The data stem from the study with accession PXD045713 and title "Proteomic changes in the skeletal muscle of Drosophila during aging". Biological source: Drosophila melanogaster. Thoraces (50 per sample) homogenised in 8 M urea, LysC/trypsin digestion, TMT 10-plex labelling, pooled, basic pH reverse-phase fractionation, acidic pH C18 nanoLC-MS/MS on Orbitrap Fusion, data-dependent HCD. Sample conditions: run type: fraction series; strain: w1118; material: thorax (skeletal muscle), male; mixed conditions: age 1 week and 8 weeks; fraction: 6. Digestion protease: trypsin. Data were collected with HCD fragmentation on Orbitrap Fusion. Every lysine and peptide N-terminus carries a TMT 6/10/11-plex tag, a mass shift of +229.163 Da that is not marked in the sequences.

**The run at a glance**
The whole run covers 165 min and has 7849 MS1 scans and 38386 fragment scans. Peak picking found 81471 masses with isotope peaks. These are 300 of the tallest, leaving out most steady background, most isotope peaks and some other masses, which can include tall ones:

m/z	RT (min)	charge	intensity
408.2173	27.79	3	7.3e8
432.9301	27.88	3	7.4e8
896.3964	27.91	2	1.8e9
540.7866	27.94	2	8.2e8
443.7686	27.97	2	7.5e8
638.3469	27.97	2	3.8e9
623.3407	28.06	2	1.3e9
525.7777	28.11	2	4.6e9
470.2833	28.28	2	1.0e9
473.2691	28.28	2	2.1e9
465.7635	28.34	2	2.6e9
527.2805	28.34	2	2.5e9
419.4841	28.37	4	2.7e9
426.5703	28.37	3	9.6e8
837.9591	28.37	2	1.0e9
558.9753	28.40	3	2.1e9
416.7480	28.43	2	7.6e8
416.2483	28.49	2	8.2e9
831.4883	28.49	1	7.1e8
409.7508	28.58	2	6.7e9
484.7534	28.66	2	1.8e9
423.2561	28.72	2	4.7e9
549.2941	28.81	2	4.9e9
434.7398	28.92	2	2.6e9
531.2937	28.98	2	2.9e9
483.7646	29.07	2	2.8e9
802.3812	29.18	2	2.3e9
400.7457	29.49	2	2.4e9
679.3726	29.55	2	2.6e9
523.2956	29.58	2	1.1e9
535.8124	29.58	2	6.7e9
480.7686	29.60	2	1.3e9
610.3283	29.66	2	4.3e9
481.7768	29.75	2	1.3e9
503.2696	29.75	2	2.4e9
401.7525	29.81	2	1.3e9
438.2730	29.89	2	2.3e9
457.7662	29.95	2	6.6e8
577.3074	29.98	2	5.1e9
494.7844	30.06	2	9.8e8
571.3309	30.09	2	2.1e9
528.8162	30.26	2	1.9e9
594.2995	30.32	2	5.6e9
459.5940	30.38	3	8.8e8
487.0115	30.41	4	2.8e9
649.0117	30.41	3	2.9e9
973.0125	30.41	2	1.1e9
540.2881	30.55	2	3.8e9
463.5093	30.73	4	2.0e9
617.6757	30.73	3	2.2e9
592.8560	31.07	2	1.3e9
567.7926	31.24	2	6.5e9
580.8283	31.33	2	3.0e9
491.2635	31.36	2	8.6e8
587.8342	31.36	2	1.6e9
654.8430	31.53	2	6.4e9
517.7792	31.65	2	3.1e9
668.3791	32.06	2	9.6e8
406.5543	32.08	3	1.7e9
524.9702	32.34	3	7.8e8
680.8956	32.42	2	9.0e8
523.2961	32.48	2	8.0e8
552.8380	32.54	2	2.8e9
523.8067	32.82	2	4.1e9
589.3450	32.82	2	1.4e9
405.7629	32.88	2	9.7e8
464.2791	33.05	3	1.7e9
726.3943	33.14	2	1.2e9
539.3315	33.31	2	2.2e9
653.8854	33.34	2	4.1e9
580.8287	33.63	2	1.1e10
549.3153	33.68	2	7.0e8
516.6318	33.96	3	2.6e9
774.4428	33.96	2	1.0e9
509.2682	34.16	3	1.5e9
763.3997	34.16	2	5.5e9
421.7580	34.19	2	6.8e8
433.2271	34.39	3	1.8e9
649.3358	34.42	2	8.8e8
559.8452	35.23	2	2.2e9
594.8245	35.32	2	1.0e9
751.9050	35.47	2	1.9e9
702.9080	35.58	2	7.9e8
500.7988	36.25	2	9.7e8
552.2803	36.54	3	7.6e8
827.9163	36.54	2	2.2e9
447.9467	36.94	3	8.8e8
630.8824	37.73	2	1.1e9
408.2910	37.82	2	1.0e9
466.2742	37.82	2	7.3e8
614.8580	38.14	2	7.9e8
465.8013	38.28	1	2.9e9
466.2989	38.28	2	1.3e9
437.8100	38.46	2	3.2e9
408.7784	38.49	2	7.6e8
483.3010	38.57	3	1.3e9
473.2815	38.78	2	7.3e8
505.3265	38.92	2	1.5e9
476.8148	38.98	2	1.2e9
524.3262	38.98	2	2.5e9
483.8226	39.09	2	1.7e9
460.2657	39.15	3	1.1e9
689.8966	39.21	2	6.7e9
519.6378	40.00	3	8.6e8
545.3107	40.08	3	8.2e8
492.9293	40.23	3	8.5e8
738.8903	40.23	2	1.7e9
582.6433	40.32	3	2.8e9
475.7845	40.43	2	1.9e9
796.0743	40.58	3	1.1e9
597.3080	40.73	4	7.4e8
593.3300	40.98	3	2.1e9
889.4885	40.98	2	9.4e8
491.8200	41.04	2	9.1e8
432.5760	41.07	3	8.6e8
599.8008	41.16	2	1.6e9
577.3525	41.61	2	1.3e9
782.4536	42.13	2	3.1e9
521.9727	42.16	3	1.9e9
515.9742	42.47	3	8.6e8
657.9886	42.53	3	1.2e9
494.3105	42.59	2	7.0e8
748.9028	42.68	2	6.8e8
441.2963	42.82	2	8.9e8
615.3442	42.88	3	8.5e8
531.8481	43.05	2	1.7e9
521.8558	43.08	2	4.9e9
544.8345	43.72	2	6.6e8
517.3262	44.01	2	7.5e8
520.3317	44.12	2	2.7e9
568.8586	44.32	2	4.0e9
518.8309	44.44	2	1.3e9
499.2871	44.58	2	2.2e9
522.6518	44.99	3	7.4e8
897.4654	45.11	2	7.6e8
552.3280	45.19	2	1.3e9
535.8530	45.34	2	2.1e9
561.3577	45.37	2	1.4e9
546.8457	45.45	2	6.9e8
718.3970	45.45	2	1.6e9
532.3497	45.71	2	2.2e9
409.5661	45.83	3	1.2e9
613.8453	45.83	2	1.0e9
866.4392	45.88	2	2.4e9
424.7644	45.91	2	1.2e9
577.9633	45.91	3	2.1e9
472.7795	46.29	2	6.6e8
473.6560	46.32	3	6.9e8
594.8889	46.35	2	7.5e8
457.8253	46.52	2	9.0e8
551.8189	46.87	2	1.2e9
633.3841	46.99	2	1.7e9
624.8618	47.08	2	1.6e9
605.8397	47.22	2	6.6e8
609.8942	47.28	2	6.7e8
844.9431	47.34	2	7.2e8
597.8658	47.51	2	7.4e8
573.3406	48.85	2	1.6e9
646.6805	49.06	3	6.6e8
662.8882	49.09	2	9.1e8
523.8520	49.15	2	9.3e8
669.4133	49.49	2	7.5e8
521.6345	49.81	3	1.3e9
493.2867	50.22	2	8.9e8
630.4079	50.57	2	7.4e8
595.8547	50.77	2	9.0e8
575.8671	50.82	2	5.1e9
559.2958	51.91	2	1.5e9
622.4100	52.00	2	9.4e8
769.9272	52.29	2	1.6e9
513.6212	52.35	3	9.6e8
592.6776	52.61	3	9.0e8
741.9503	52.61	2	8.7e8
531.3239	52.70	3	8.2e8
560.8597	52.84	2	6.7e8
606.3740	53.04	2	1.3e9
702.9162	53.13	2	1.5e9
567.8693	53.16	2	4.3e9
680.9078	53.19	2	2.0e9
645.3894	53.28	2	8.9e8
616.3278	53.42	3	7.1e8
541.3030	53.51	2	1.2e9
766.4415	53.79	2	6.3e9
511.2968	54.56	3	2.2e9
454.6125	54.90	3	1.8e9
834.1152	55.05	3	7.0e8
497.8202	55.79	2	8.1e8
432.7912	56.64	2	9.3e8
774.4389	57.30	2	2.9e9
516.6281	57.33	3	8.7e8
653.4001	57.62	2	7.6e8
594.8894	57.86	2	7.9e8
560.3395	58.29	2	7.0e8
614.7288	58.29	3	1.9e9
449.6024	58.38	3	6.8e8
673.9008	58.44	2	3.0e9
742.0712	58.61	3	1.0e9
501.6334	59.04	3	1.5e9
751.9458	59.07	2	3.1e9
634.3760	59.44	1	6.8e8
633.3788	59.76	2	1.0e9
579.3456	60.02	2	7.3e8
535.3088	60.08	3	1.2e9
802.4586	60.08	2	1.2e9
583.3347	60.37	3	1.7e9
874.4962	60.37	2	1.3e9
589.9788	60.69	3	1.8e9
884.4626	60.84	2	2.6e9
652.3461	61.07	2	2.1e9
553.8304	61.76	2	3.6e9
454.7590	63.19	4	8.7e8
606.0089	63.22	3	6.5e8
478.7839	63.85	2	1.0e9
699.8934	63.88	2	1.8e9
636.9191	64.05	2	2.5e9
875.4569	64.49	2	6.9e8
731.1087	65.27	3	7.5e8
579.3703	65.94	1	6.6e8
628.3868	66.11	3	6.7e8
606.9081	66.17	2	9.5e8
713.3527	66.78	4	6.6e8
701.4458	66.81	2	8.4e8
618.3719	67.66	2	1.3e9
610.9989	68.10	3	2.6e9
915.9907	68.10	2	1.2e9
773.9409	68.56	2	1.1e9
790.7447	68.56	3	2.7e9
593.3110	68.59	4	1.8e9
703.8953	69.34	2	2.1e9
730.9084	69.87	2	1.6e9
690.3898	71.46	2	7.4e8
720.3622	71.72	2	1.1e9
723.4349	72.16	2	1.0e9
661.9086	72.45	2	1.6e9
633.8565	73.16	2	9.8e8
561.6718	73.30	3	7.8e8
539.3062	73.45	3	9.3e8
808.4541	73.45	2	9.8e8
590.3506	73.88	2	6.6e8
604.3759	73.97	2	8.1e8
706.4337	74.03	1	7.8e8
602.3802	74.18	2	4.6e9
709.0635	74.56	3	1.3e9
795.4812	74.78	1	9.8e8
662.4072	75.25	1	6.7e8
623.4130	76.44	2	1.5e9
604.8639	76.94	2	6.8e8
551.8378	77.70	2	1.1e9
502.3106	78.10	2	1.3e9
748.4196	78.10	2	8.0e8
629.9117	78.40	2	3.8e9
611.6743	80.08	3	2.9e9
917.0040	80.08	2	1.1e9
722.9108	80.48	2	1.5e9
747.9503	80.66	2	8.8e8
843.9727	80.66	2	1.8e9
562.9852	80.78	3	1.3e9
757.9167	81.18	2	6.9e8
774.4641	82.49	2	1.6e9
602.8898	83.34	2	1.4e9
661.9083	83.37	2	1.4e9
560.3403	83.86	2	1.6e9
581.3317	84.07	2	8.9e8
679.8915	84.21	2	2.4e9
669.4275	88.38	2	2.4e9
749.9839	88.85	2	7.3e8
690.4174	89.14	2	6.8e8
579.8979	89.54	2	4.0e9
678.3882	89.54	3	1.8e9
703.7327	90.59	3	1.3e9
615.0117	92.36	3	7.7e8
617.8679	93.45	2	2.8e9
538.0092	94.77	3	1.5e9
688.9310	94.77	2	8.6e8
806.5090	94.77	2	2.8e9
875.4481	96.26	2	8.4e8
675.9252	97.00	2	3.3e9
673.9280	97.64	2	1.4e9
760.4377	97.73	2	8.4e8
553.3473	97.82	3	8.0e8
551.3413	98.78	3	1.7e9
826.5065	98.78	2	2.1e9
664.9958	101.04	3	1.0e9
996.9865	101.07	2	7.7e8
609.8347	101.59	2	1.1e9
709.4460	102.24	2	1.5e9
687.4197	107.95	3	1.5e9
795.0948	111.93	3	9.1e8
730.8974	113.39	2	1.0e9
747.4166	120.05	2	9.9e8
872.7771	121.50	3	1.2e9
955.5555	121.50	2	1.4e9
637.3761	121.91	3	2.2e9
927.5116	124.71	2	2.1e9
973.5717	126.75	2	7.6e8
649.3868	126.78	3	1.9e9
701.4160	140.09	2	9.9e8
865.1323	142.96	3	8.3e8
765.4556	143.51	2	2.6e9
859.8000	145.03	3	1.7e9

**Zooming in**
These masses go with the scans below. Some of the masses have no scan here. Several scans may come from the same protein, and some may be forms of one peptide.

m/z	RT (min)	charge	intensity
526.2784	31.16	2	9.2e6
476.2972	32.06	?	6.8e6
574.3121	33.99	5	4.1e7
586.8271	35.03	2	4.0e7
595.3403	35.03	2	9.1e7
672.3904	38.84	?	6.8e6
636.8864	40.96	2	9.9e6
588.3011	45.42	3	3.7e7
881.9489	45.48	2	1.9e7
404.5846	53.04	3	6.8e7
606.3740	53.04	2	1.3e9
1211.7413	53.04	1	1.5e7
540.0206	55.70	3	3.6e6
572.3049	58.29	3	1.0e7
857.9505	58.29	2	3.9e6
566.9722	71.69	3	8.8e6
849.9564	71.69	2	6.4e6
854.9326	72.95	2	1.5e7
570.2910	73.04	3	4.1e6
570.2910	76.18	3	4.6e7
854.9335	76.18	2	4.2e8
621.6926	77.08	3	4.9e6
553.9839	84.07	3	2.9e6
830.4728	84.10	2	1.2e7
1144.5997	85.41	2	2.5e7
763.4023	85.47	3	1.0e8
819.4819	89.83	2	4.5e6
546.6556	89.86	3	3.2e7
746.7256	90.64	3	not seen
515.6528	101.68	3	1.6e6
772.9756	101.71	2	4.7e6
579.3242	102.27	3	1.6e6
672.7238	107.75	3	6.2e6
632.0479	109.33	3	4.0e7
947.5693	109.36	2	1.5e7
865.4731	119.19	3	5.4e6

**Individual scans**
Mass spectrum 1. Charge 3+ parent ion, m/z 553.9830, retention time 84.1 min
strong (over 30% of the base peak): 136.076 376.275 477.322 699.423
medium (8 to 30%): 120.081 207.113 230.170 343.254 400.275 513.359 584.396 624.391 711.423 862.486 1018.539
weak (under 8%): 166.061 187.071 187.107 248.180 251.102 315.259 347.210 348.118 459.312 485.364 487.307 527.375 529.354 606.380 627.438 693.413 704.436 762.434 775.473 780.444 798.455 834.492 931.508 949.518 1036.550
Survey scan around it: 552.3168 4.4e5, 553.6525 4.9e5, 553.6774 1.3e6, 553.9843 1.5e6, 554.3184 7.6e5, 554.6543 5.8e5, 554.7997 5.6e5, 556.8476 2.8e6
Fragment annotation: 120.081 immonium F; 136.076 immonium Y; 187.071 int AD; 230.170 intact tag; 251.102 int YS; 315.259 a1; 343.254 b1; 347.210 y4-H2O^2; 376.275 y1; 400.275 b2; 459.312 y2-H2O; 477.322 y2; 485.364 a3; 513.359 b3; 584.396 b4; 606.380 y3-H2O; 624.391 y3; 693.413 y4-H2O; 699.423 b5; 711.423 y4; 780.444 y5-H2O; 798.455 y5; 834.492 a6; 862.486 b6; 931.508 b7-H2O; 949.518 b7; 1018.539 b8-H2O; 1036.550 b8
Peptide call: IGIADYSSFTK (prob. 99%)

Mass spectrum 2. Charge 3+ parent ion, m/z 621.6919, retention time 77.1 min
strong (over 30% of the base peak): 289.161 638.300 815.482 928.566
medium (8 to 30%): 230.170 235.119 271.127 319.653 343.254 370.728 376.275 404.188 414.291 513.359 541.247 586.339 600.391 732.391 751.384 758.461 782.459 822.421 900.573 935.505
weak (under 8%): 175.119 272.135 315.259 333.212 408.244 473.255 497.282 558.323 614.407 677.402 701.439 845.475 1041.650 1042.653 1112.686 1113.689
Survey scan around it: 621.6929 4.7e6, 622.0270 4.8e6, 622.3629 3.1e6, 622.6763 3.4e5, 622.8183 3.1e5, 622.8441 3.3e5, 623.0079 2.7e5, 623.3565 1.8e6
Fragment annotation: 175.119 y1; 230.170 intact tag; 235.119 int PH; 271.127 y4^2; 272.135 y2-NH3; 289.161 y2; 315.259 a1; 319.653 y5^2; 343.254 b1; 404.188 y3; 414.291 b2; 513.359 b3; 541.247 y4; 600.391 b4; 638.300 y5; 701.439 b5; 751.384 y6; 758.461 b6; 815.482 b7; 822.421 y7; 900.573 a8; 928.566 b8; 935.505 y8; 1041.650 b9; 1042.653 b9 13C; 1112.686 b10; 1113.689 b10 13C
Peptide call: LAVSTGGIIAIPHDNR (prob. 99%)

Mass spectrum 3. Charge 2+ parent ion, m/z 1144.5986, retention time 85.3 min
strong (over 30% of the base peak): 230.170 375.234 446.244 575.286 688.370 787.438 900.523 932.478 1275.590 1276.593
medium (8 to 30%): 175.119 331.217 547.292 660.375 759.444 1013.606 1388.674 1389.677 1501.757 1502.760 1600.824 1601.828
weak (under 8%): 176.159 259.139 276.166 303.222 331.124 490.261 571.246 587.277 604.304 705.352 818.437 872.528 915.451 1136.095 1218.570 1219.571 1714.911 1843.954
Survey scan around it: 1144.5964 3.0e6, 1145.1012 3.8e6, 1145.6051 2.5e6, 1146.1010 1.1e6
Fragment annotation: 175.119 y1; 230.170 intact tag; 259.139 y2-NH3; 276.166 y2; 303.222 a1; 331.124 int TND; 331.217 b1; 375.234 y3; 446.244 b2; 490.261 y4; 547.292 a3; 575.286 b3; 587.277 y5-NH3; 604.304 y5; 660.375 a4; 688.370 b4; 705.352 y6; 759.444 a5; 787.438 b5; 818.437 y7; 872.528 a6; 900.523 b6; 915.451 y8-NH3; 932.478 y8; 1013.606 b7; 1136.095 precursor-NH3^2; 1218.570 y11; 1219.571 y11 13C; 1275.590 y12; 1276.593 y12 13C; 1388.674 y13; 1389.677 y13 13C; 1501.757 y14; 1502.760 y14 13C; 1600.824 y15; 1601.828 y15 13C
Peptide call: TDEIVLIGGNDNITNDVTR (prob. 99%)

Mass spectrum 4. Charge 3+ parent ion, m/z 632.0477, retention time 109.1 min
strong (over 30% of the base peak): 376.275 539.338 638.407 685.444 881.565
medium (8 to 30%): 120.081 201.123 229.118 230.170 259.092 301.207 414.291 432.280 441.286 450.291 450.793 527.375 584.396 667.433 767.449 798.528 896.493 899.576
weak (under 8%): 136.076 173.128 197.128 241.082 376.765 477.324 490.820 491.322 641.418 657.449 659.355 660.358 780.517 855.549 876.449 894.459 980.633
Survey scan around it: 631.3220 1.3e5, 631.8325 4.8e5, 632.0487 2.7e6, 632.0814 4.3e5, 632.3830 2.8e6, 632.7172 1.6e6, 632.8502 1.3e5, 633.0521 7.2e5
Fragment annotation: 136.076 immonium Y; 173.128 int TV-CO; 201.123 int TV; 229.118 int VE; 230.170 intact tag; 241.082 int EE-H2O; 259.092 int EE; 301.207 b1; 376.275 y1; 414.291 b2; 527.375 b3; 539.338 y2; 584.396 b4; 638.407 y3; 657.449 a5; 667.433 b5-H2O; 685.444 b5; 767.449 y4; 780.517 b6-H2O; 798.528 b6; 881.565 b7-H2O; 896.493 y5; 899.576 b7; 980.633 b8-H2O
Peptide call: AILGTLTVEEVYK (prob. 99%)

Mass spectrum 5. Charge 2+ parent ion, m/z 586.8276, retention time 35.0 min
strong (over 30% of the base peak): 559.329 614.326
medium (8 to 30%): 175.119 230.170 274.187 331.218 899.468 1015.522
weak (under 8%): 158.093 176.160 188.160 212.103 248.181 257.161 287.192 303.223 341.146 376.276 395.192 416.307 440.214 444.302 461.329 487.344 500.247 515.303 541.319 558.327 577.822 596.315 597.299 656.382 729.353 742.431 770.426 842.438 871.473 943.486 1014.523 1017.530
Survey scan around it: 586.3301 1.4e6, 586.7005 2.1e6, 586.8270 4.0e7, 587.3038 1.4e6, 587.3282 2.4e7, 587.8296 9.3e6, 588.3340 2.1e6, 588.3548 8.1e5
Fragment annotation: 158.093 y1-NH3; 175.119 y1; 212.103 int PN; 230.170 intact tag; 257.161 y2-NH3; 274.187 y2; 303.223 a1; 331.218 b1; 341.146 int PNE; 416.307 a2; 440.214 int LDPN; 444.302 b2; 500.247 y4-NH3; 541.319 b3-H2O; 559.329 b3; 577.822 precursor-H2O^2; 596.315 y5-H2O; 597.299 y5-NH3; 614.326 y5; 656.382 b4; 729.353 y6; 742.431 a5; 770.426 b5; 842.438 y7; 871.473 a6; 899.468 b6
Peptide call: TLDPNEVR (prob. 99%)

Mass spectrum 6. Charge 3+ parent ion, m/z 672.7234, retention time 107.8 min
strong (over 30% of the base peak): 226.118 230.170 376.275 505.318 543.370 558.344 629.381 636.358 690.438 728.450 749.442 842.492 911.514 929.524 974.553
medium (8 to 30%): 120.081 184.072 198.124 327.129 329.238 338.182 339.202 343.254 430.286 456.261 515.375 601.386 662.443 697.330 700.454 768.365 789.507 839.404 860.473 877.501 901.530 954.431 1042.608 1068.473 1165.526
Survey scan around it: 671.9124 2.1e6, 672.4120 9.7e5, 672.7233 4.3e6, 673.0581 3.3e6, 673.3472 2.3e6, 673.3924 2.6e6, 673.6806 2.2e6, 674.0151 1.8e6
Fragment annotation: 198.124 int PQ-CO; 226.118 int PQ; 230.170 intact tag; 339.202 int LPQ; 343.254 b1; 376.275 y1; 505.318 y2; 558.344 b3; 601.386 a4; 629.381 b4; 636.358 y3; 700.454 a5; 728.450 b5; 749.442 y4; 842.492 b6; 860.473 y5-NH3; 877.501 y5; 901.530 a7; 911.514 b7-H2O; 929.524 b7; 974.553 y6; 1042.608 b8
Peptide call: LTNAVNSLPQLMEK (prob. 99%)

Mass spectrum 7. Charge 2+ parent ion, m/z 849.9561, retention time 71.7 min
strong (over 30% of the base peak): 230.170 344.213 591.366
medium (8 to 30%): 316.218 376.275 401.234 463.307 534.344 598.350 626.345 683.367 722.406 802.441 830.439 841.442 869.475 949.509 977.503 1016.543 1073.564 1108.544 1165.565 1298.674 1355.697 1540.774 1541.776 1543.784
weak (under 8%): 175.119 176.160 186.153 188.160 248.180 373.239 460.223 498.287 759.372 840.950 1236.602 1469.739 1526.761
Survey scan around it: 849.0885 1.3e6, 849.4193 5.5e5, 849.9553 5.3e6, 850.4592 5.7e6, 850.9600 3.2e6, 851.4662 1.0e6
Fragment annotation: 230.170 intact tag; 316.218 a1; 344.213 b1; 373.239 a2; 376.275 y1; 401.234 b2; 463.307 y2; 498.287 b3; 534.344 y3; 591.366 y4; 598.350 a4; 626.345 b4; 683.367 b5; 722.406 y5; 802.441 a6; 830.439 b6; 840.950 precursor-H2O^2; 841.442 precursor-NH3^2; 869.475 y6; 949.509 a7; 977.503 b7; 1016.543 y7; 1073.564 y8; 1108.544 b8; 1165.565 b9; 1236.602 b10; 1298.674 y10; 1355.697 y11
Peptide call: NGPQGFFMGASK (prob. 99%)

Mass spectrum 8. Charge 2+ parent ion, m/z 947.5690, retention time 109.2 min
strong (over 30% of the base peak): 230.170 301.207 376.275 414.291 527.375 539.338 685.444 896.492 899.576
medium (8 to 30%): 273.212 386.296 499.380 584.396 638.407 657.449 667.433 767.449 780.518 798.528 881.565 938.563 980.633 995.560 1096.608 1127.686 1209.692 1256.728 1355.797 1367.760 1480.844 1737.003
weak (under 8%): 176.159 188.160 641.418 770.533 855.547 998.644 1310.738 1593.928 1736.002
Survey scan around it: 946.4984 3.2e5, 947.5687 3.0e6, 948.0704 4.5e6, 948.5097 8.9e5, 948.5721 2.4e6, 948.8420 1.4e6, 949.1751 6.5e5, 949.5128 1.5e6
The same neutral mass as scan 4, at another charge and at about the same time. Shared peaks include scan 4's b5, b6, b7, y1, y2, y3, y4 and y5.
Fragment annotation: 230.170 intact tag; 273.212 a1; 301.207 b1; 376.275 y1; 386.296 a2; 414.291 b2; 499.380 a3; 527.375 b3; 539.338 y2; 584.396 b4; 638.407 y3; 657.449 a5; 667.433 b5-H2O; 685.444 b5; 767.449 y4; 770.533 a6; 780.518 b6-H2O; 798.528 b6; 881.565 b7-H2O; 896.492 y5; 899.576 b7; 938.563 precursor-H2O^2; 980.633 b8-H2O; 995.560 y6; 998.644 b8; 1096.608 y7; 1127.686 b9; 1209.692 y8; 1256.728 b10; 1310.738 y9; 1355.797 b11; 1367.760 y10; 1480.844 y11; 1593.928 y12
Peptide call: AILGTLTVEEVYK (prob. 99%)

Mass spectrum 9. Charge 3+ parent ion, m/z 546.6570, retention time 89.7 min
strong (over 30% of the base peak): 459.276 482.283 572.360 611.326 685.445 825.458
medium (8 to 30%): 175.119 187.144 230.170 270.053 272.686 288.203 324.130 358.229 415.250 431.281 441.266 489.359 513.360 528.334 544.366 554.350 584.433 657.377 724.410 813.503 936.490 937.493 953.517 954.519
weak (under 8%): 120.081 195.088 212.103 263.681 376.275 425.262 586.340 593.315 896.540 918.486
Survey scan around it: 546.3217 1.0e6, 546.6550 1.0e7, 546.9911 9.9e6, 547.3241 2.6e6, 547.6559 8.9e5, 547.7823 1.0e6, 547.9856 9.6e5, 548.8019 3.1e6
Fragment annotation: 175.119 y1; 195.088 int GH; 230.170 intact tag; 288.203 y2; 324.130 int EGH; 358.229 b1; 425.262 y3; 431.281 a2; 441.266 b2-H2O; 459.276 b2; 482.283 y4; 544.366 a3; 554.350 b3-H2O; 572.360 b3; 593.315 y5-H2O; 611.326 y5; 685.445 b4; 724.410 y6; 813.503 b5; 825.458 y7; 896.540 b6-H2O; 936.490 y8-NH3; 937.493 y8-NH3 13C; 953.517 y8; 954.519 y8 13C
Peptide call: QTILQTLEGHLR (prob. 99%)

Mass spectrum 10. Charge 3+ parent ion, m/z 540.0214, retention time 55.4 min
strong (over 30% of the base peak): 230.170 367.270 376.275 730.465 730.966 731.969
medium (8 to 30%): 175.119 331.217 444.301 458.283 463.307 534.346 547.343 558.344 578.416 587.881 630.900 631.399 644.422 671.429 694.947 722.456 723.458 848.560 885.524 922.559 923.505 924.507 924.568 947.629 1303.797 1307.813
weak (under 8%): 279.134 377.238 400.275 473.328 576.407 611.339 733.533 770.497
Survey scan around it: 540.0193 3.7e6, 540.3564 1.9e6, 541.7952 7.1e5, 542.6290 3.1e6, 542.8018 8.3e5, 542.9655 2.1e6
Fragment annotation: 230.170 intact tag; 331.217 b1; 367.270 y2^2; 376.275 y1; 444.301 b2; 534.346 precursor-NH3^3; 558.344 b3; 587.881 y6^2; 644.422 y7^2; 671.429 b4; 733.533 y2; 770.497 b5; 848.560 y3; 885.524 b6; 947.629 y4
Peptide call: TLNIVDKK (prob. 99%)

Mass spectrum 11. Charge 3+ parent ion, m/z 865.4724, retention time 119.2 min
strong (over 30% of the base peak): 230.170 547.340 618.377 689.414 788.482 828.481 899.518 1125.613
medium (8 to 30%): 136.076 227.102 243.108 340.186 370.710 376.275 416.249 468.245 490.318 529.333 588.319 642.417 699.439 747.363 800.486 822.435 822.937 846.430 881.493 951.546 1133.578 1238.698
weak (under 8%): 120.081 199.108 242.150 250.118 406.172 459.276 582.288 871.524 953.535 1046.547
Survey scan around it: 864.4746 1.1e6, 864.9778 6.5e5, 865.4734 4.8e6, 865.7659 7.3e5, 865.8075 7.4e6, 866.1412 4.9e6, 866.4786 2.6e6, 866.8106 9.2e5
Fragment annotation: 136.076 immonium Y; 199.108 int PE-CO; 227.102 int PE; 230.170 intact tag; 242.150 int IQ; 243.108 int QN; 340.186 int PEI; 376.275 y1; 406.172 int QNY; 416.249 b1; 468.245 int PEIQ; 490.318 y2; 529.333 b2; 547.340 y3; 582.288 int PEIQN; 618.377 y4; 642.417 b3; 689.414 y5; 699.439 b4; 788.482 y6; 800.486 a5; 828.481 b5; 871.524 a6; 899.518 b6; 951.546 y7; 1125.613 b8; 1238.698 b9
Peptide call: WILGEAPEIQNYYVAAGNK (prob. 99%)

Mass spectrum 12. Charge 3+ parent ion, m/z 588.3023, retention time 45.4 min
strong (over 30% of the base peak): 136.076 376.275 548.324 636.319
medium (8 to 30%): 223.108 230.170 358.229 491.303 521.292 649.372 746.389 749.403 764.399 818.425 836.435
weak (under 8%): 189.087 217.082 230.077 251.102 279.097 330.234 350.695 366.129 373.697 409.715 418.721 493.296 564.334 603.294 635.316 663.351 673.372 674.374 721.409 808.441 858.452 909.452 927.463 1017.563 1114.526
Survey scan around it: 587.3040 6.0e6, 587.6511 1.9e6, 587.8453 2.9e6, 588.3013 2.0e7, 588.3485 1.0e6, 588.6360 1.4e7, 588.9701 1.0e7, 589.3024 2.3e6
Fragment annotation: 136.076 immonium Y; 189.087 int DT-CO; 217.082 int DT; 223.108 int SY-CO; 230.170 intact tag; 251.102 int SY; 279.097 int YD; 330.234 a1; 358.229 b1; 366.129 int SYD; 373.697 y5-H2O^2; 376.275 y1; 491.303 y2; 493.296 a2; 521.292 b2; 548.324 y3; 636.319 b3; 649.372 y4; 721.409 a4; 746.389 y5-H2O; 749.403 b4; 764.399 y5; 808.441 a5; 818.425 b5-H2O; 836.435 b5; 909.452 y6-H2O; 927.463 y6; 1114.526 b7
Peptide call: QYDISYDTGDK (prob. 99%)

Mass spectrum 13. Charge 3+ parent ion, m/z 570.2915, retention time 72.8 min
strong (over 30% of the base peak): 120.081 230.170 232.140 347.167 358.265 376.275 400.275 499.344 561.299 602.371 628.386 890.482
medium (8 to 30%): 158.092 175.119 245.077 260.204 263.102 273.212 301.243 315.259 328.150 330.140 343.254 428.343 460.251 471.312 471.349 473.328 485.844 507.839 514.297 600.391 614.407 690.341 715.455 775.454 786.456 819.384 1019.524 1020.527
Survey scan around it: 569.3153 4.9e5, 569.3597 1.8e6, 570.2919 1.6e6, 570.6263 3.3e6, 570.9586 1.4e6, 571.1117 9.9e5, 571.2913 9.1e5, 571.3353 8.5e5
Fragment annotation: 120.081 immonium F; 158.092 y1-NH3; 175.119 y1; 230.170 intact tag; 232.140 y2; 245.077 int DE; 263.102 int FD; 315.259 a1; 330.140 y3-NH3; 343.254 b1; 347.167 y3; 400.275 b2; 460.251 y4; 471.349 a3; 499.344 b3; 561.299 y5; 600.391 a4; 628.386 b4; 690.341 y6; 775.454 b5; 819.384 y7; 890.482 b6; 1019.524 b7; 1020.527 b7 13C
Peptide call: LGVEFDEETLDGR (prob. 99%)

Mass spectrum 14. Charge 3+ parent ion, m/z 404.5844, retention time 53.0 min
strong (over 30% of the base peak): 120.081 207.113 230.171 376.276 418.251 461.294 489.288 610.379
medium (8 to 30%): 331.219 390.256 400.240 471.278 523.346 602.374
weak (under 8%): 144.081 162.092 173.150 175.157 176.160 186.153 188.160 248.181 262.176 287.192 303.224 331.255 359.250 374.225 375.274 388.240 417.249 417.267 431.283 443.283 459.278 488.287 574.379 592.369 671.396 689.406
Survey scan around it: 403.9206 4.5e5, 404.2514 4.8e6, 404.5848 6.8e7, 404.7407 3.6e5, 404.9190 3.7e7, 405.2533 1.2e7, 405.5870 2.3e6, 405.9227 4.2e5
Fragment annotation: 120.081 immonium F; 230.171 intact tag; 262.176 y2^2; 303.224 a1; 331.219 b1; 359.250 y1-NH3; 376.276 y1; 390.256 a2; 400.240 b2-H2O; 418.251 b2; 461.294 a3; 471.278 b3-H2O; 489.288 b3; 523.346 y2; 574.379 a4; 592.369 y3-H2O; 602.374 b4; 610.379 y3; 671.396 b5-H2O; 689.406 b5
Peptide call: TSAISFK (prob. 99%)

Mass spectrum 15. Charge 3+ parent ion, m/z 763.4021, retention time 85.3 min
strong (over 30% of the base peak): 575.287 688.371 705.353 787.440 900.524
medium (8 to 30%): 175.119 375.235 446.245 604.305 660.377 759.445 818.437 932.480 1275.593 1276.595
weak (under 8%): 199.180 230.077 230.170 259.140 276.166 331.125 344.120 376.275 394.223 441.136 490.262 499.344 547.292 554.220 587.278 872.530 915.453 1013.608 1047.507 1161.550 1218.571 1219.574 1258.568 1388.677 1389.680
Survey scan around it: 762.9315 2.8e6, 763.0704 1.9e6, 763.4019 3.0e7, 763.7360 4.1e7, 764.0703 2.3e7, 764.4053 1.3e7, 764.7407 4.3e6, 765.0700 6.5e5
The same neutral mass as scan 3, in a different charge state and at about the same time. Shared peaks include scan 3's y4, y5, y6, y7, y8, y11, y12 and y13.
Fragment annotation: 175.119 y1; 230.077 int ND; 230.170 intact tag; 259.140 y2-NH3; 276.166 y2; 331.125 int TND; 344.120 int NDN; 375.235 y3; 446.245 b2; 490.262 y4; 547.292 a3; 575.287 b3; 587.278 y5-NH3; 604.305 y5; 660.377 a4; 688.371 b4; 705.353 y6; 759.445 a5; 787.440 b5; 818.437 y7; 872.530 a6; 900.524 b6; 915.453 y8-NH3; 932.480 y8; 1013.608 b7; 1047.507 y9; 1161.550 y10; 1218.571 y11; 1219.574 y11 13C; 1258.568 y12-NH3; 1275.593 y12; 1276.595 y12 13C; 1388.677 y13; 1389.680 y13 13C
Peptide call: TDEIVLIGGNDNITNDVTR (prob. 99%)

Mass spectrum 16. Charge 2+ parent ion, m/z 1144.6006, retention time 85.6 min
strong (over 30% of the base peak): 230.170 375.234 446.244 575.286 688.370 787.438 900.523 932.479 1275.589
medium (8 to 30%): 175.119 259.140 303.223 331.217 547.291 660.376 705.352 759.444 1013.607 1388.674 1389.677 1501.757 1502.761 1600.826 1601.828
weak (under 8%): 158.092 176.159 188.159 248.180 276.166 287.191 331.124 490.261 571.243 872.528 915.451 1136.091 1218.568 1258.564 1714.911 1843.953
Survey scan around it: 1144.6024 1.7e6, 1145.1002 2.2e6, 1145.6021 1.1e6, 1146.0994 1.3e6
The same neutral mass as scan 15, in a different charge state and at about the same time. Recurring here: that scan's y2, y3, y4, y6, y8, y11, y12 and y13.
Fragment annotation: 158.092 y1-NH3; 175.119 y1; 230.170 intact tag; 259.140 y2-NH3; 276.166 y2; 303.223 a1; 331.124 int TND; 331.217 b1; 375.234 y3; 446.244 b2; 490.261 y4; 547.291 a3; 575.286 b3; 660.376 a4; 688.370 b4; 705.352 y6; 759.444 a5; 787.438 b5; 872.528 a6; 900.523 b6; 915.451 y8-NH3; 932.479 y8; 1013.607 b7; 1136.091 precursor-NH3^2; 1218.568 y11; 1258.564 y12-NH3; 1275.589 y12; 1388.674 y13; 1389.677 y13 13C; 1501.757 y14; 1502.761 y14 13C; 1600.826 y15; 1601.828 y15 13C
Peptide call: TDEIVLIGGNDNITNDVTR (prob. 99%)

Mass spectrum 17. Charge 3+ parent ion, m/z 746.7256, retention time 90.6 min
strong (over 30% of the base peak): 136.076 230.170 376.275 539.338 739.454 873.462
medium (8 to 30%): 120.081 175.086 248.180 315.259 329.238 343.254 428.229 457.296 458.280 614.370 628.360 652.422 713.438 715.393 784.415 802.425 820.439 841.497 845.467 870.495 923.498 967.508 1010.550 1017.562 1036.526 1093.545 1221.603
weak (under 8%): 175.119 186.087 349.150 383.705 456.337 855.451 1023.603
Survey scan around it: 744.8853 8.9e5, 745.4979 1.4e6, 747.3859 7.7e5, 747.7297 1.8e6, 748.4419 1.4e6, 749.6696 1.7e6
Fragment annotation: 120.081 immonium F; 136.076 immonium Y; 186.087 int QG; 230.170 intact tag; 329.238 b1; 349.150 int YGQ; 376.275 y1; 457.296 b2; 539.338 y2; 628.360 b4; 652.422 y3; 715.393 b5; 739.454 y4; 784.415 b6-H2O; 802.425 b6; 845.467 a7; 855.451 b7-H2O; 870.495 y5; 873.462 b7; 1017.562 y6; 1036.526 b8; 1093.545 b9; 1221.603 b10
Peptide call: VQGNSSAYGQFMSLYK (prob. 99%)

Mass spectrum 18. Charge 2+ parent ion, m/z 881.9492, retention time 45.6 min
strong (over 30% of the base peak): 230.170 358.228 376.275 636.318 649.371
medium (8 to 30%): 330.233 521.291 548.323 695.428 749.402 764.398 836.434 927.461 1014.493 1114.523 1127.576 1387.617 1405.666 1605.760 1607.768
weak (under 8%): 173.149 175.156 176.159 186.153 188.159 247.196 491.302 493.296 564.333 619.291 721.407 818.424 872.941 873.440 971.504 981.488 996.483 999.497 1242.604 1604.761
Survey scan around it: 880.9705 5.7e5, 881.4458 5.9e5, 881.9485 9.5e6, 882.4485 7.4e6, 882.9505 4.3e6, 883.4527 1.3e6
Same neutral mass as scan 12, in a different charge state and at about the same time. Shared peaks include that scan's b5, b7, y1, y2, y3, y4, y5 and y6.
Fragment annotation: 230.170 intact tag; 330.233 a1; 358.228 b1; 376.275 y1; 491.302 y2; 493.296 a2; 521.291 b2; 548.323 y3; 619.291 b3-NH3; 636.318 b3; 649.371 y4; 721.407 a4; 749.402 b4; 764.398 y5; 818.424 b5-H2O; 836.434 b5; 872.941 precursor-H2O^2; 873.440 precursor-NH3^2; 927.461 y6; 971.504 a6; 981.488 b6-H2O; 996.483 y7-H2O; 999.497 b6; 1014.493 y7; 1114.523 b7; 1127.576 y8; 1242.604 y9; 1387.617 b10; 1405.666 y10
Peptide call: QYDISYDTGDK (prob. 99%)

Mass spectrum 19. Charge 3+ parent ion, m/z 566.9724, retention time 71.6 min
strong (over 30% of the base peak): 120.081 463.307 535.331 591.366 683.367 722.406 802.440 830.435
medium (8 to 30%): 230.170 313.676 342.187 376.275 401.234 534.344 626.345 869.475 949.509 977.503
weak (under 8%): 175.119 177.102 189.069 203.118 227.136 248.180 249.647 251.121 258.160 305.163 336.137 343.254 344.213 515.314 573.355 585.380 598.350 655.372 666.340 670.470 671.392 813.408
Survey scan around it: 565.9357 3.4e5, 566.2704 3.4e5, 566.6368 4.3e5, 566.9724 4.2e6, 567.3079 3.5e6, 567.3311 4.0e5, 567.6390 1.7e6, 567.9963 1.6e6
Same neutral mass as scan 7, in a different charge state and at about the same time. Recurring here: scan 7's b6, b7, y1, y2, y3, y4, y5 and y6.
Fragment annotation: 120.081 immonium F; 189.069 int MG; 230.170 intact tag; 336.137 int FMG; 344.213 b1; 376.275 y1; 401.234 b2; 463.307 y2; 534.344 y3; 573.355 y4-H2O; 591.366 y4; 598.350 a4; 626.345 b4; 655.372 a5; 666.340 b5-NH3; 683.367 b5; 722.406 y5; 802.440 a6; 813.408 b6-NH3; 830.435 b6; 869.475 y6; 949.509 a7; 977.503 b7
Peptide call: NGPQGFFMGASK (prob. 99%)

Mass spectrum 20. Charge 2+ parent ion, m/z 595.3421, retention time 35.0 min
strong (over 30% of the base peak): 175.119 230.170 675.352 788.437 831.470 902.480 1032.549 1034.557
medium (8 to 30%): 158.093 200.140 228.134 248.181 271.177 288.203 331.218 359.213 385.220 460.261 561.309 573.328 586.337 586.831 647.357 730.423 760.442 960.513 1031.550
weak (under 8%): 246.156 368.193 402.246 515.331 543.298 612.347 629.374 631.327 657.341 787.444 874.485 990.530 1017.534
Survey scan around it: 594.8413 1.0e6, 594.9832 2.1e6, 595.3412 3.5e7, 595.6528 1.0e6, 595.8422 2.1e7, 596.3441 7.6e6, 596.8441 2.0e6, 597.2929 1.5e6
Fragment annotation: 158.093 y1-NH3; 175.119 y1; 200.140 int NI-CO; 228.134 int NI; 230.170 intact tag; 271.177 y2-NH3; 288.203 y2; 331.218 a1; 359.213 b1; 385.220 y3-NH3; 402.246 y3; 460.261 b2; 515.331 y4; 543.298 b3-H2O; 561.309 b3; 586.337 precursor-H2O^2; 586.831 precursor-NH3^2; 612.347 y5-NH3; 629.374 y5; 647.357 a4; 657.341 b4-H2O; 675.352 b4; 730.423 y6; 760.442 a5; 788.437 b5; 831.470 y7; 874.485 a6; 902.480 b6
Peptide call: ETTNINLR (prob. 99%)

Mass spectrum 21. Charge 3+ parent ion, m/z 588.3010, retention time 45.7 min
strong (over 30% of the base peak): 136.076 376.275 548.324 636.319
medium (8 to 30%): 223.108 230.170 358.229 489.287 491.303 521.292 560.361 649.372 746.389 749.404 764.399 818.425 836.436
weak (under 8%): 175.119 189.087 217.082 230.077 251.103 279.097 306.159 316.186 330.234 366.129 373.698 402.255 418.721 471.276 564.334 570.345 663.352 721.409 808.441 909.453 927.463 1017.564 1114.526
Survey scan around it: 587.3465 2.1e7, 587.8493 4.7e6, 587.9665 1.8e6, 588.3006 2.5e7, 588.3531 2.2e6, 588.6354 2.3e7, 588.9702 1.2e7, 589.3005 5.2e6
Same neutral mass as scan 18, at another charge and at about the same time. Recurring here: that scan's b5, b7, y1, y2, y3, y4, y5 and y6.
Fragment annotation: 136.076 immonium Y; 189.087 int DT-CO; 217.082 int DT; 223.108 int SY-CO; 230.170 intact tag; 251.103 int SY; 279.097 int YD; 316.186 y4-H2O^2; 330.234 a1; 358.229 b1; 366.129 int SYD; 373.698 y5-H2O^2; 376.275 y1; 491.303 y2; 521.292 b2; 548.324 y3; 636.319 b3; 649.372 y4; 721.409 a4; 746.389 y5-H2O; 749.404 b4; 764.399 y5; 808.441 a5; 818.425 b5-H2O; 836.436 b5; 909.453 y6-H2O; 927.463 y6; 1114.526 b7
Peptide call: QYDISYDTGDK (prob. 99%)

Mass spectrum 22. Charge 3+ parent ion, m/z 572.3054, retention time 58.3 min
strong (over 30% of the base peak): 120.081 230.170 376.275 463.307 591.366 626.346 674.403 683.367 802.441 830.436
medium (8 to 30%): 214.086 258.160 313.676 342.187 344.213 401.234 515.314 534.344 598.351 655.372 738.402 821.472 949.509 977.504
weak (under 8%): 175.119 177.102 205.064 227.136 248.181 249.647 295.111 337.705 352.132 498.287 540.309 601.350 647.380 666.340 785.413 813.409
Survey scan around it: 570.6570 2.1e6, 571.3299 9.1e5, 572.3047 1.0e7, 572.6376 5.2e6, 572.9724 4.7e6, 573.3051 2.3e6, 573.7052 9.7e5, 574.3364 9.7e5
Relative to scan 7, the neutral mass is about 16.00 Da heavier. Shared peaks include that scan's b4, b5, b6, b7, y1, y2, y3 and y4. Moved by the same mass: that scan's y5 to 738.402.
Fragment annotation: 120.081 immonium F; 205.064 int M(+15.99)G; 230.170 intact tag; 295.111 int FM(+15.99); 344.213 b1; 352.132 int FM(+15.99)G; 376.275 y1; 401.234 b2; 463.307 y2; 498.287 b3; 534.344 y3; 591.366 y4; 598.351 a4; 626.346 b4; 655.372 a5; 666.340 b5-NH3; 674.403 y5-CH4SO; 683.367 b5; 738.402 y5; 802.441 a6; 813.409 b6-NH3; 821.472 y6-CH4SO; 830.436 b6; 949.509 a7; 977.504 b7
Peptide call: NGPQGFFM(+15.99)GASK (prob. 99%)

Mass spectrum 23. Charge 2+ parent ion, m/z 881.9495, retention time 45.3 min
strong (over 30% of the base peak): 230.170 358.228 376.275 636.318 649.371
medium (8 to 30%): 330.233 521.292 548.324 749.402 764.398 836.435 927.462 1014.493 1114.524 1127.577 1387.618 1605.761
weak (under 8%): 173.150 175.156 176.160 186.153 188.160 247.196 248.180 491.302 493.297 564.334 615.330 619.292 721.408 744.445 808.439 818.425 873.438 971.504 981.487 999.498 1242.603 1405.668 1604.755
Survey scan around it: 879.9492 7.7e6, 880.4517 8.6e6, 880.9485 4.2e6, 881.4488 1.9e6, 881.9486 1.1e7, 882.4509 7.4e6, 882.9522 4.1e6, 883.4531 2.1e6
Same precursor as scan 18 and at about the same time. Shared peaks include scan 18's y3, y4, y5, y6, y7, y8, y9 and y10.
Fragment annotation: 230.170 intact tag; 330.233 a1; 358.228 b1; 376.275 y1; 491.302 y2; 493.297 a2; 521.292 b2; 548.324 y3; 619.292 b3-NH3; 636.318 b3; 649.371 y4; 721.408 a4; 749.402 b4; 764.398 y5; 808.439 a5; 818.425 b5-H2O; 836.435 b5; 873.438 precursor-NH3^2; 927.462 y6; 971.504 a6; 981.487 b6-H2O; 999.498 b6; 1014.493 y7; 1114.524 b7; 1127.577 y8; 1242.603 y9; 1387.618 b10; 1405.668 y10
Peptide call: QYDISYDTGDK (prob. 99%)

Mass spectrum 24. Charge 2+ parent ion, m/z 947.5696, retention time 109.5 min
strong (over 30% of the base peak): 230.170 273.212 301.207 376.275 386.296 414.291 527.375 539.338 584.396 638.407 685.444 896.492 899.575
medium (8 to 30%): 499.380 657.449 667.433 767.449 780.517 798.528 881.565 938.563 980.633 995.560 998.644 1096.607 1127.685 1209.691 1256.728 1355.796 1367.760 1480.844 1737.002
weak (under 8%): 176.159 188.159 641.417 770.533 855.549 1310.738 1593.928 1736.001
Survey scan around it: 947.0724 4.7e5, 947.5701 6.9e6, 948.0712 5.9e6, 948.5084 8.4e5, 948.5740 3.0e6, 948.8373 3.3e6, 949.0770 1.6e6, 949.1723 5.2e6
The same precursor as scan 8 and at about the same time. Shared peaks include that scan's y5, y6, y7, y8, y9, y10, y11 and y12.
Fragment annotation: 230.170 intact tag; 273.212 a1; 301.207 b1; 376.275 y1; 386.296 a2; 414.291 b2; 499.380 a3; 527.375 b3; 539.338 y2; 584.396 b4; 638.407 y3; 657.449 a5; 667.433 b5-H2O; 685.444 b5; 767.449 y4; 770.533 a6; 780.517 b6-H2O; 798.528 b6; 881.565 b7-H2O; 896.492 y5; 899.575 b7; 938.563 precursor-H2O^2; 980.633 b8-H2O; 995.560 y6; 998.644 b8; 1096.607 y7; 1127.685 b9; 1209.691 y8; 1256.728 b10; 1310.738 y9; 1355.796 b11; 1367.760 y10; 1480.844 y11; 1593.928 y12
Peptide call: AILGTLTVEEVYK (prob. 99%)

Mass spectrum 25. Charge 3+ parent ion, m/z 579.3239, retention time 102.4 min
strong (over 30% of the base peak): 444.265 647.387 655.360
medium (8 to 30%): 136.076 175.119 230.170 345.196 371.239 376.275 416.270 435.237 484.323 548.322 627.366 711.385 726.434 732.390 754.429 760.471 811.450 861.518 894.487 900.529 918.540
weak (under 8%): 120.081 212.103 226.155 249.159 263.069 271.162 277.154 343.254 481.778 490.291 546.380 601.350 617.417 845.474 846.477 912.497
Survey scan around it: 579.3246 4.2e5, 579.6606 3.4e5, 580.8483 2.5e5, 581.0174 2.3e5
Fragment annotation: 136.076 immonium Y; 175.119 y1; 212.103 int PN; 230.170 intact tag; 249.159 int LY-CO; 277.154 int LY; 345.196 b1; 371.239 y3-CH4SO; 416.270 a2; 435.237 y3; 444.265 b2; 484.323 y4-CH4SO; 548.322 y4; 627.366 a4; 647.387 y5-CH4SO; 655.360 b4; 711.385 y5; 726.434 a5; 754.429 b5; 760.471 y6-CH4SO; 811.450 b6; 861.518 y7-CH4SO; 894.487 b7-H2O; 912.497 b7; 918.540 y8-CH4SO
Peptide call: DVPNVGTLYLLM(+15.99)R (prob. 99%)

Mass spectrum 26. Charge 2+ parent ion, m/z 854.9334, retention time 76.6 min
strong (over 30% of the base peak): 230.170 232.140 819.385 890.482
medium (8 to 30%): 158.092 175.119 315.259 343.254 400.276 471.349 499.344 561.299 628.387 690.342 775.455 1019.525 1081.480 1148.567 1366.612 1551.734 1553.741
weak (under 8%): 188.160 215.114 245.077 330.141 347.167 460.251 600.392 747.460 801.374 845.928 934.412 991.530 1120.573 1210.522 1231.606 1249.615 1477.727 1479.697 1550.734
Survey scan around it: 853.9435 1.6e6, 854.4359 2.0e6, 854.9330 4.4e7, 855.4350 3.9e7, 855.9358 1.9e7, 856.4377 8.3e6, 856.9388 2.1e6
Same neutral mass as scan 13, at another charge, but 4 min later. Recurring here: that scan's b7, y1, y2, y3, y4, y5, y6 and y7.
Fragment annotation: 158.092 y1-NH3; 175.119 y1; 215.114 y2-NH3; 230.170 intact tag; 232.140 y2; 245.077 int DE; 315.259 a1; 330.141 y3-NH3; 343.254 b1; 347.167 y3; 400.276 b2; 460.251 y4; 471.349 a3; 499.344 b3; 561.299 y5; 600.392 a4; 628.387 b4; 690.342 y6; 747.460 a5; 775.455 b5; 801.374 y7-H2O; 819.385 y7; 845.928 precursor-H2O^2; 890.482 b6; 934.412 y8; 991.530 a7; 1019.525 b7; 1081.480 y9; 1120.573 a8; 1148.567 b8; 1210.522 y10; 1231.606 b9-H2O; 1249.615 b9; 1366.612 y12; 1477.727 b11
Peptide call: LGVEFDEETLDGR (prob. 99%)

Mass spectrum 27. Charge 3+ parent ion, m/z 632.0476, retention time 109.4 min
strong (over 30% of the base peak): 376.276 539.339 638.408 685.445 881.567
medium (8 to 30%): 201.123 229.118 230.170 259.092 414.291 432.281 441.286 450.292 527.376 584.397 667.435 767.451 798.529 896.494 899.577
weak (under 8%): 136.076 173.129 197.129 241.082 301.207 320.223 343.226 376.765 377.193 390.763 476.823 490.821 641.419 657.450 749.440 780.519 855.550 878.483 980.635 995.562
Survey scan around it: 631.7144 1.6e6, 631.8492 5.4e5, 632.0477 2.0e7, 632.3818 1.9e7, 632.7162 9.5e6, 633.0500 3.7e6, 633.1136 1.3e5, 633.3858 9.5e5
The same precursor as scan 4 and at about the same time. Recurring here: that scan's b5, b6, b7, y1, y2, y3, y4 and y5.
Fragment annotation: 136.076 immonium Y; 173.129 int TV-CO; 201.123 int TV; 229.118 int VE; 230.170 intact tag; 241.082 int EE-H2O; 259.092 int EE; 301.207 b1; 376.276 y1; 414.291 b2; 527.376 b3; 539.339 y2; 584.397 b4; 638.408 y3; 657.450 a5; 667.435 b5-H2O; 685.445 b5; 749.440 y4-H2O; 767.451 y4; 780.519 b6-H2O; 798.529 b6; 878.483 y5-H2O; 881.567 b7-H2O; 896.494 y5; 899.577 b7; 980.635 b8-H2O; 995.562 y6
Peptide call: AILGTLTVEEVYK (prob. 99%)

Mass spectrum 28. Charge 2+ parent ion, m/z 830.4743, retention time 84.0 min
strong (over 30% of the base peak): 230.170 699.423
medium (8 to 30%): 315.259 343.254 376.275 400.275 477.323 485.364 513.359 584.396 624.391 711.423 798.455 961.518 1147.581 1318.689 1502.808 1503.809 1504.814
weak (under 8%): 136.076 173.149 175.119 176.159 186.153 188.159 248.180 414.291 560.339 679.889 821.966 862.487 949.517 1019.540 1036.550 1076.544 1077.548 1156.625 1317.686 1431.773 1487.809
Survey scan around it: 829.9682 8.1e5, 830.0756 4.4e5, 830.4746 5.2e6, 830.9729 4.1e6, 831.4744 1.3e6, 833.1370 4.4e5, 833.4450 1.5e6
Same neutral mass as scan 1, in a different charge state and at about the same time. Recurring here: scan 1's b6, b7, b8, y1, y2, y3, y4 and y5.
Fragment annotation: 136.076 immonium Y; 230.170 intact tag; 315.259 a1; 343.254 b1; 376.275 y1; 400.275 b2; 477.323 y2; 485.364 a3; 513.359 b3; 584.396 b4; 624.391 y3; 699.423 b5; 711.423 y4; 798.455 y5; 862.487 b6; 949.517 b7; 961.518 y6; 1036.550 b8; 1076.544 y7; 1077.548 y7 13C; 1147.581 y8; 1317.686 y10
Peptide call: IGIADYSSFTK (prob. 99%)

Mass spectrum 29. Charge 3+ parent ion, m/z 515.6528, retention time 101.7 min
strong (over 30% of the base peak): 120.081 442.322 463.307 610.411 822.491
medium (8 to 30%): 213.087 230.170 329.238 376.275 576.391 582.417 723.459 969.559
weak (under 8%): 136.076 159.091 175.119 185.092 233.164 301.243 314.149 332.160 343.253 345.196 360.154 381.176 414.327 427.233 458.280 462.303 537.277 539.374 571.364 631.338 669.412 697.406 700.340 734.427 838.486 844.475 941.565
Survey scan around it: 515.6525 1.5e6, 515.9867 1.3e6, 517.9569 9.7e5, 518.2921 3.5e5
Fragment annotation: 120.081 immonium F; 185.092 int PD-CO; 213.087 int PD; 230.170 intact tag; 301.243 a1; 329.238 b1; 360.154 int PDF; 376.275 y1; 381.176 int PAPD; 414.327 a2; 442.322 b2; 463.307 y2; 539.374 b3; 576.391 y3; 582.417 a4; 610.411 b4; 723.459 y4; 822.491 b6; 838.486 y5; 941.565 a7; 969.559 b7
Peptide call: VLPAPDFISK (prob. 99%)

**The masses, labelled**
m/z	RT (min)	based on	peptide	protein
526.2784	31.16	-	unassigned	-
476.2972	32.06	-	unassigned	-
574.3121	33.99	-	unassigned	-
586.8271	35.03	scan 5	TLDPNEVR	UBX domain-containing protein 4 (Q9Y114)
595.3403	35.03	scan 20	ETTNINLR	CG8306
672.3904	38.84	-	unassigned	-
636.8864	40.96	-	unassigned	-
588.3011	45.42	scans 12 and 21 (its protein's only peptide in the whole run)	QYDISYDTGDK	Gad1 (rests on one peptide)
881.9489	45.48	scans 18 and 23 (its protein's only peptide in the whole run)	QYDISYDTGDK	Gad1 (rests on one peptide)
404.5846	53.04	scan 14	TSAISFK	fabp
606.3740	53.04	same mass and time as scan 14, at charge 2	TSAISFK	fabp
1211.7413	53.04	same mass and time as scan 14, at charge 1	TSAISFK	fabp
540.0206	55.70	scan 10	TLNIVDKK	CG8306
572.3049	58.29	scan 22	NGPQGFFM(+15.99)GASK	CG8306
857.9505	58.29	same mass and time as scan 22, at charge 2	NGPQGFFM(+15.99)GASK	CG8306
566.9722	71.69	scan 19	NGPQGFFMGASK	CG8306
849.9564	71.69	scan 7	NGPQGFFMGASK	CG8306
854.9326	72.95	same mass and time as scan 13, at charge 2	LGVEFDEETLDGR	fabp
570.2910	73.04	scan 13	LGVEFDEETLDGR	fabp
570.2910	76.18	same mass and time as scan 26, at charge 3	LGVEFDEETLDGR	fabp
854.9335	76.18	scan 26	LGVEFDEETLDGR	fabp
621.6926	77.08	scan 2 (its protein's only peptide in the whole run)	LAVSTGGIIAIPHDNR	Wdr37 (rests on one peptide)
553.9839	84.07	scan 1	IGIADYSSFTK	Pdpr
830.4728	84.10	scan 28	IGIADYSSFTK	Pdpr
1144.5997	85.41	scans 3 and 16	TDEIVLIGGNDNITNDVTR	Flo2
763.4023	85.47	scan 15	TDEIVLIGGNDNITNDVTR	Flo2
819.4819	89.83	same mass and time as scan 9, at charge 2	QTILQTLEGHLR	Flo2
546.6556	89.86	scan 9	QTILQTLEGHLR	Flo2
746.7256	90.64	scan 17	VQGNSSAYGQFMSLYK	UBX domain-containing protein 4 (Q9Y114)
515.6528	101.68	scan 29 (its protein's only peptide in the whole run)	VLPAPDFISK	Setd3 (rests on one peptide)
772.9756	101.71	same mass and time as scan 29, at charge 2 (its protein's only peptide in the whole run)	VLPAPDFISK	Setd3 (rests on one peptide)
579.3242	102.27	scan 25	DVPNVGTLYLLM(+15.99)R	CG8306
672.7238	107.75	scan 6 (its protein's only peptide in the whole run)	LTNAVNSLPQLMEK	Slh (rests on one peptide)
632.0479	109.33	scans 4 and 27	AILGTLTVEEVYK	Flo2
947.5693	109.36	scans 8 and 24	AILGTLTVEEVYK	Flo2
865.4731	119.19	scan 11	WILGEAPEIQNYYVAAGNK	Pdpr

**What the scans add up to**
- Scans 1, 11 and 28: 2 peptides of FI22513p1 (Pdpr, Q9W4K8). These scans cover residues 394-412 and 554-564 of its 939 residues.
- Scans 3, 4, 8, 9, 15, 16, 24 and 27: 3 peptides of Flotillin-2 (Flo2, O61492). These scans cover residues 114-138 and 391-409 of its 438 residues.
- Scans 5 and 17: 2 peptides of UBX domain-containing protein 4 (anon-WO0172774.24, Q9Y114). These scans cover residues 59-74 and 132-139 of its 656 residues.
- Scans 7, 10, 19, 20, 22 and 25: 4 peptides of Putative fatty acyl-CoA reductase CG8306 (CG8306, Q960W6). These scans cover residues 35-47, 126-133, 251-262 and 421-428 of its 516 residues.
- Scans 13, 14 and 26: 2 peptides of Fatty acid-binding protein, muscle (fabp, Q8INK3). These scans cover residues 59-78 of its 157 residues.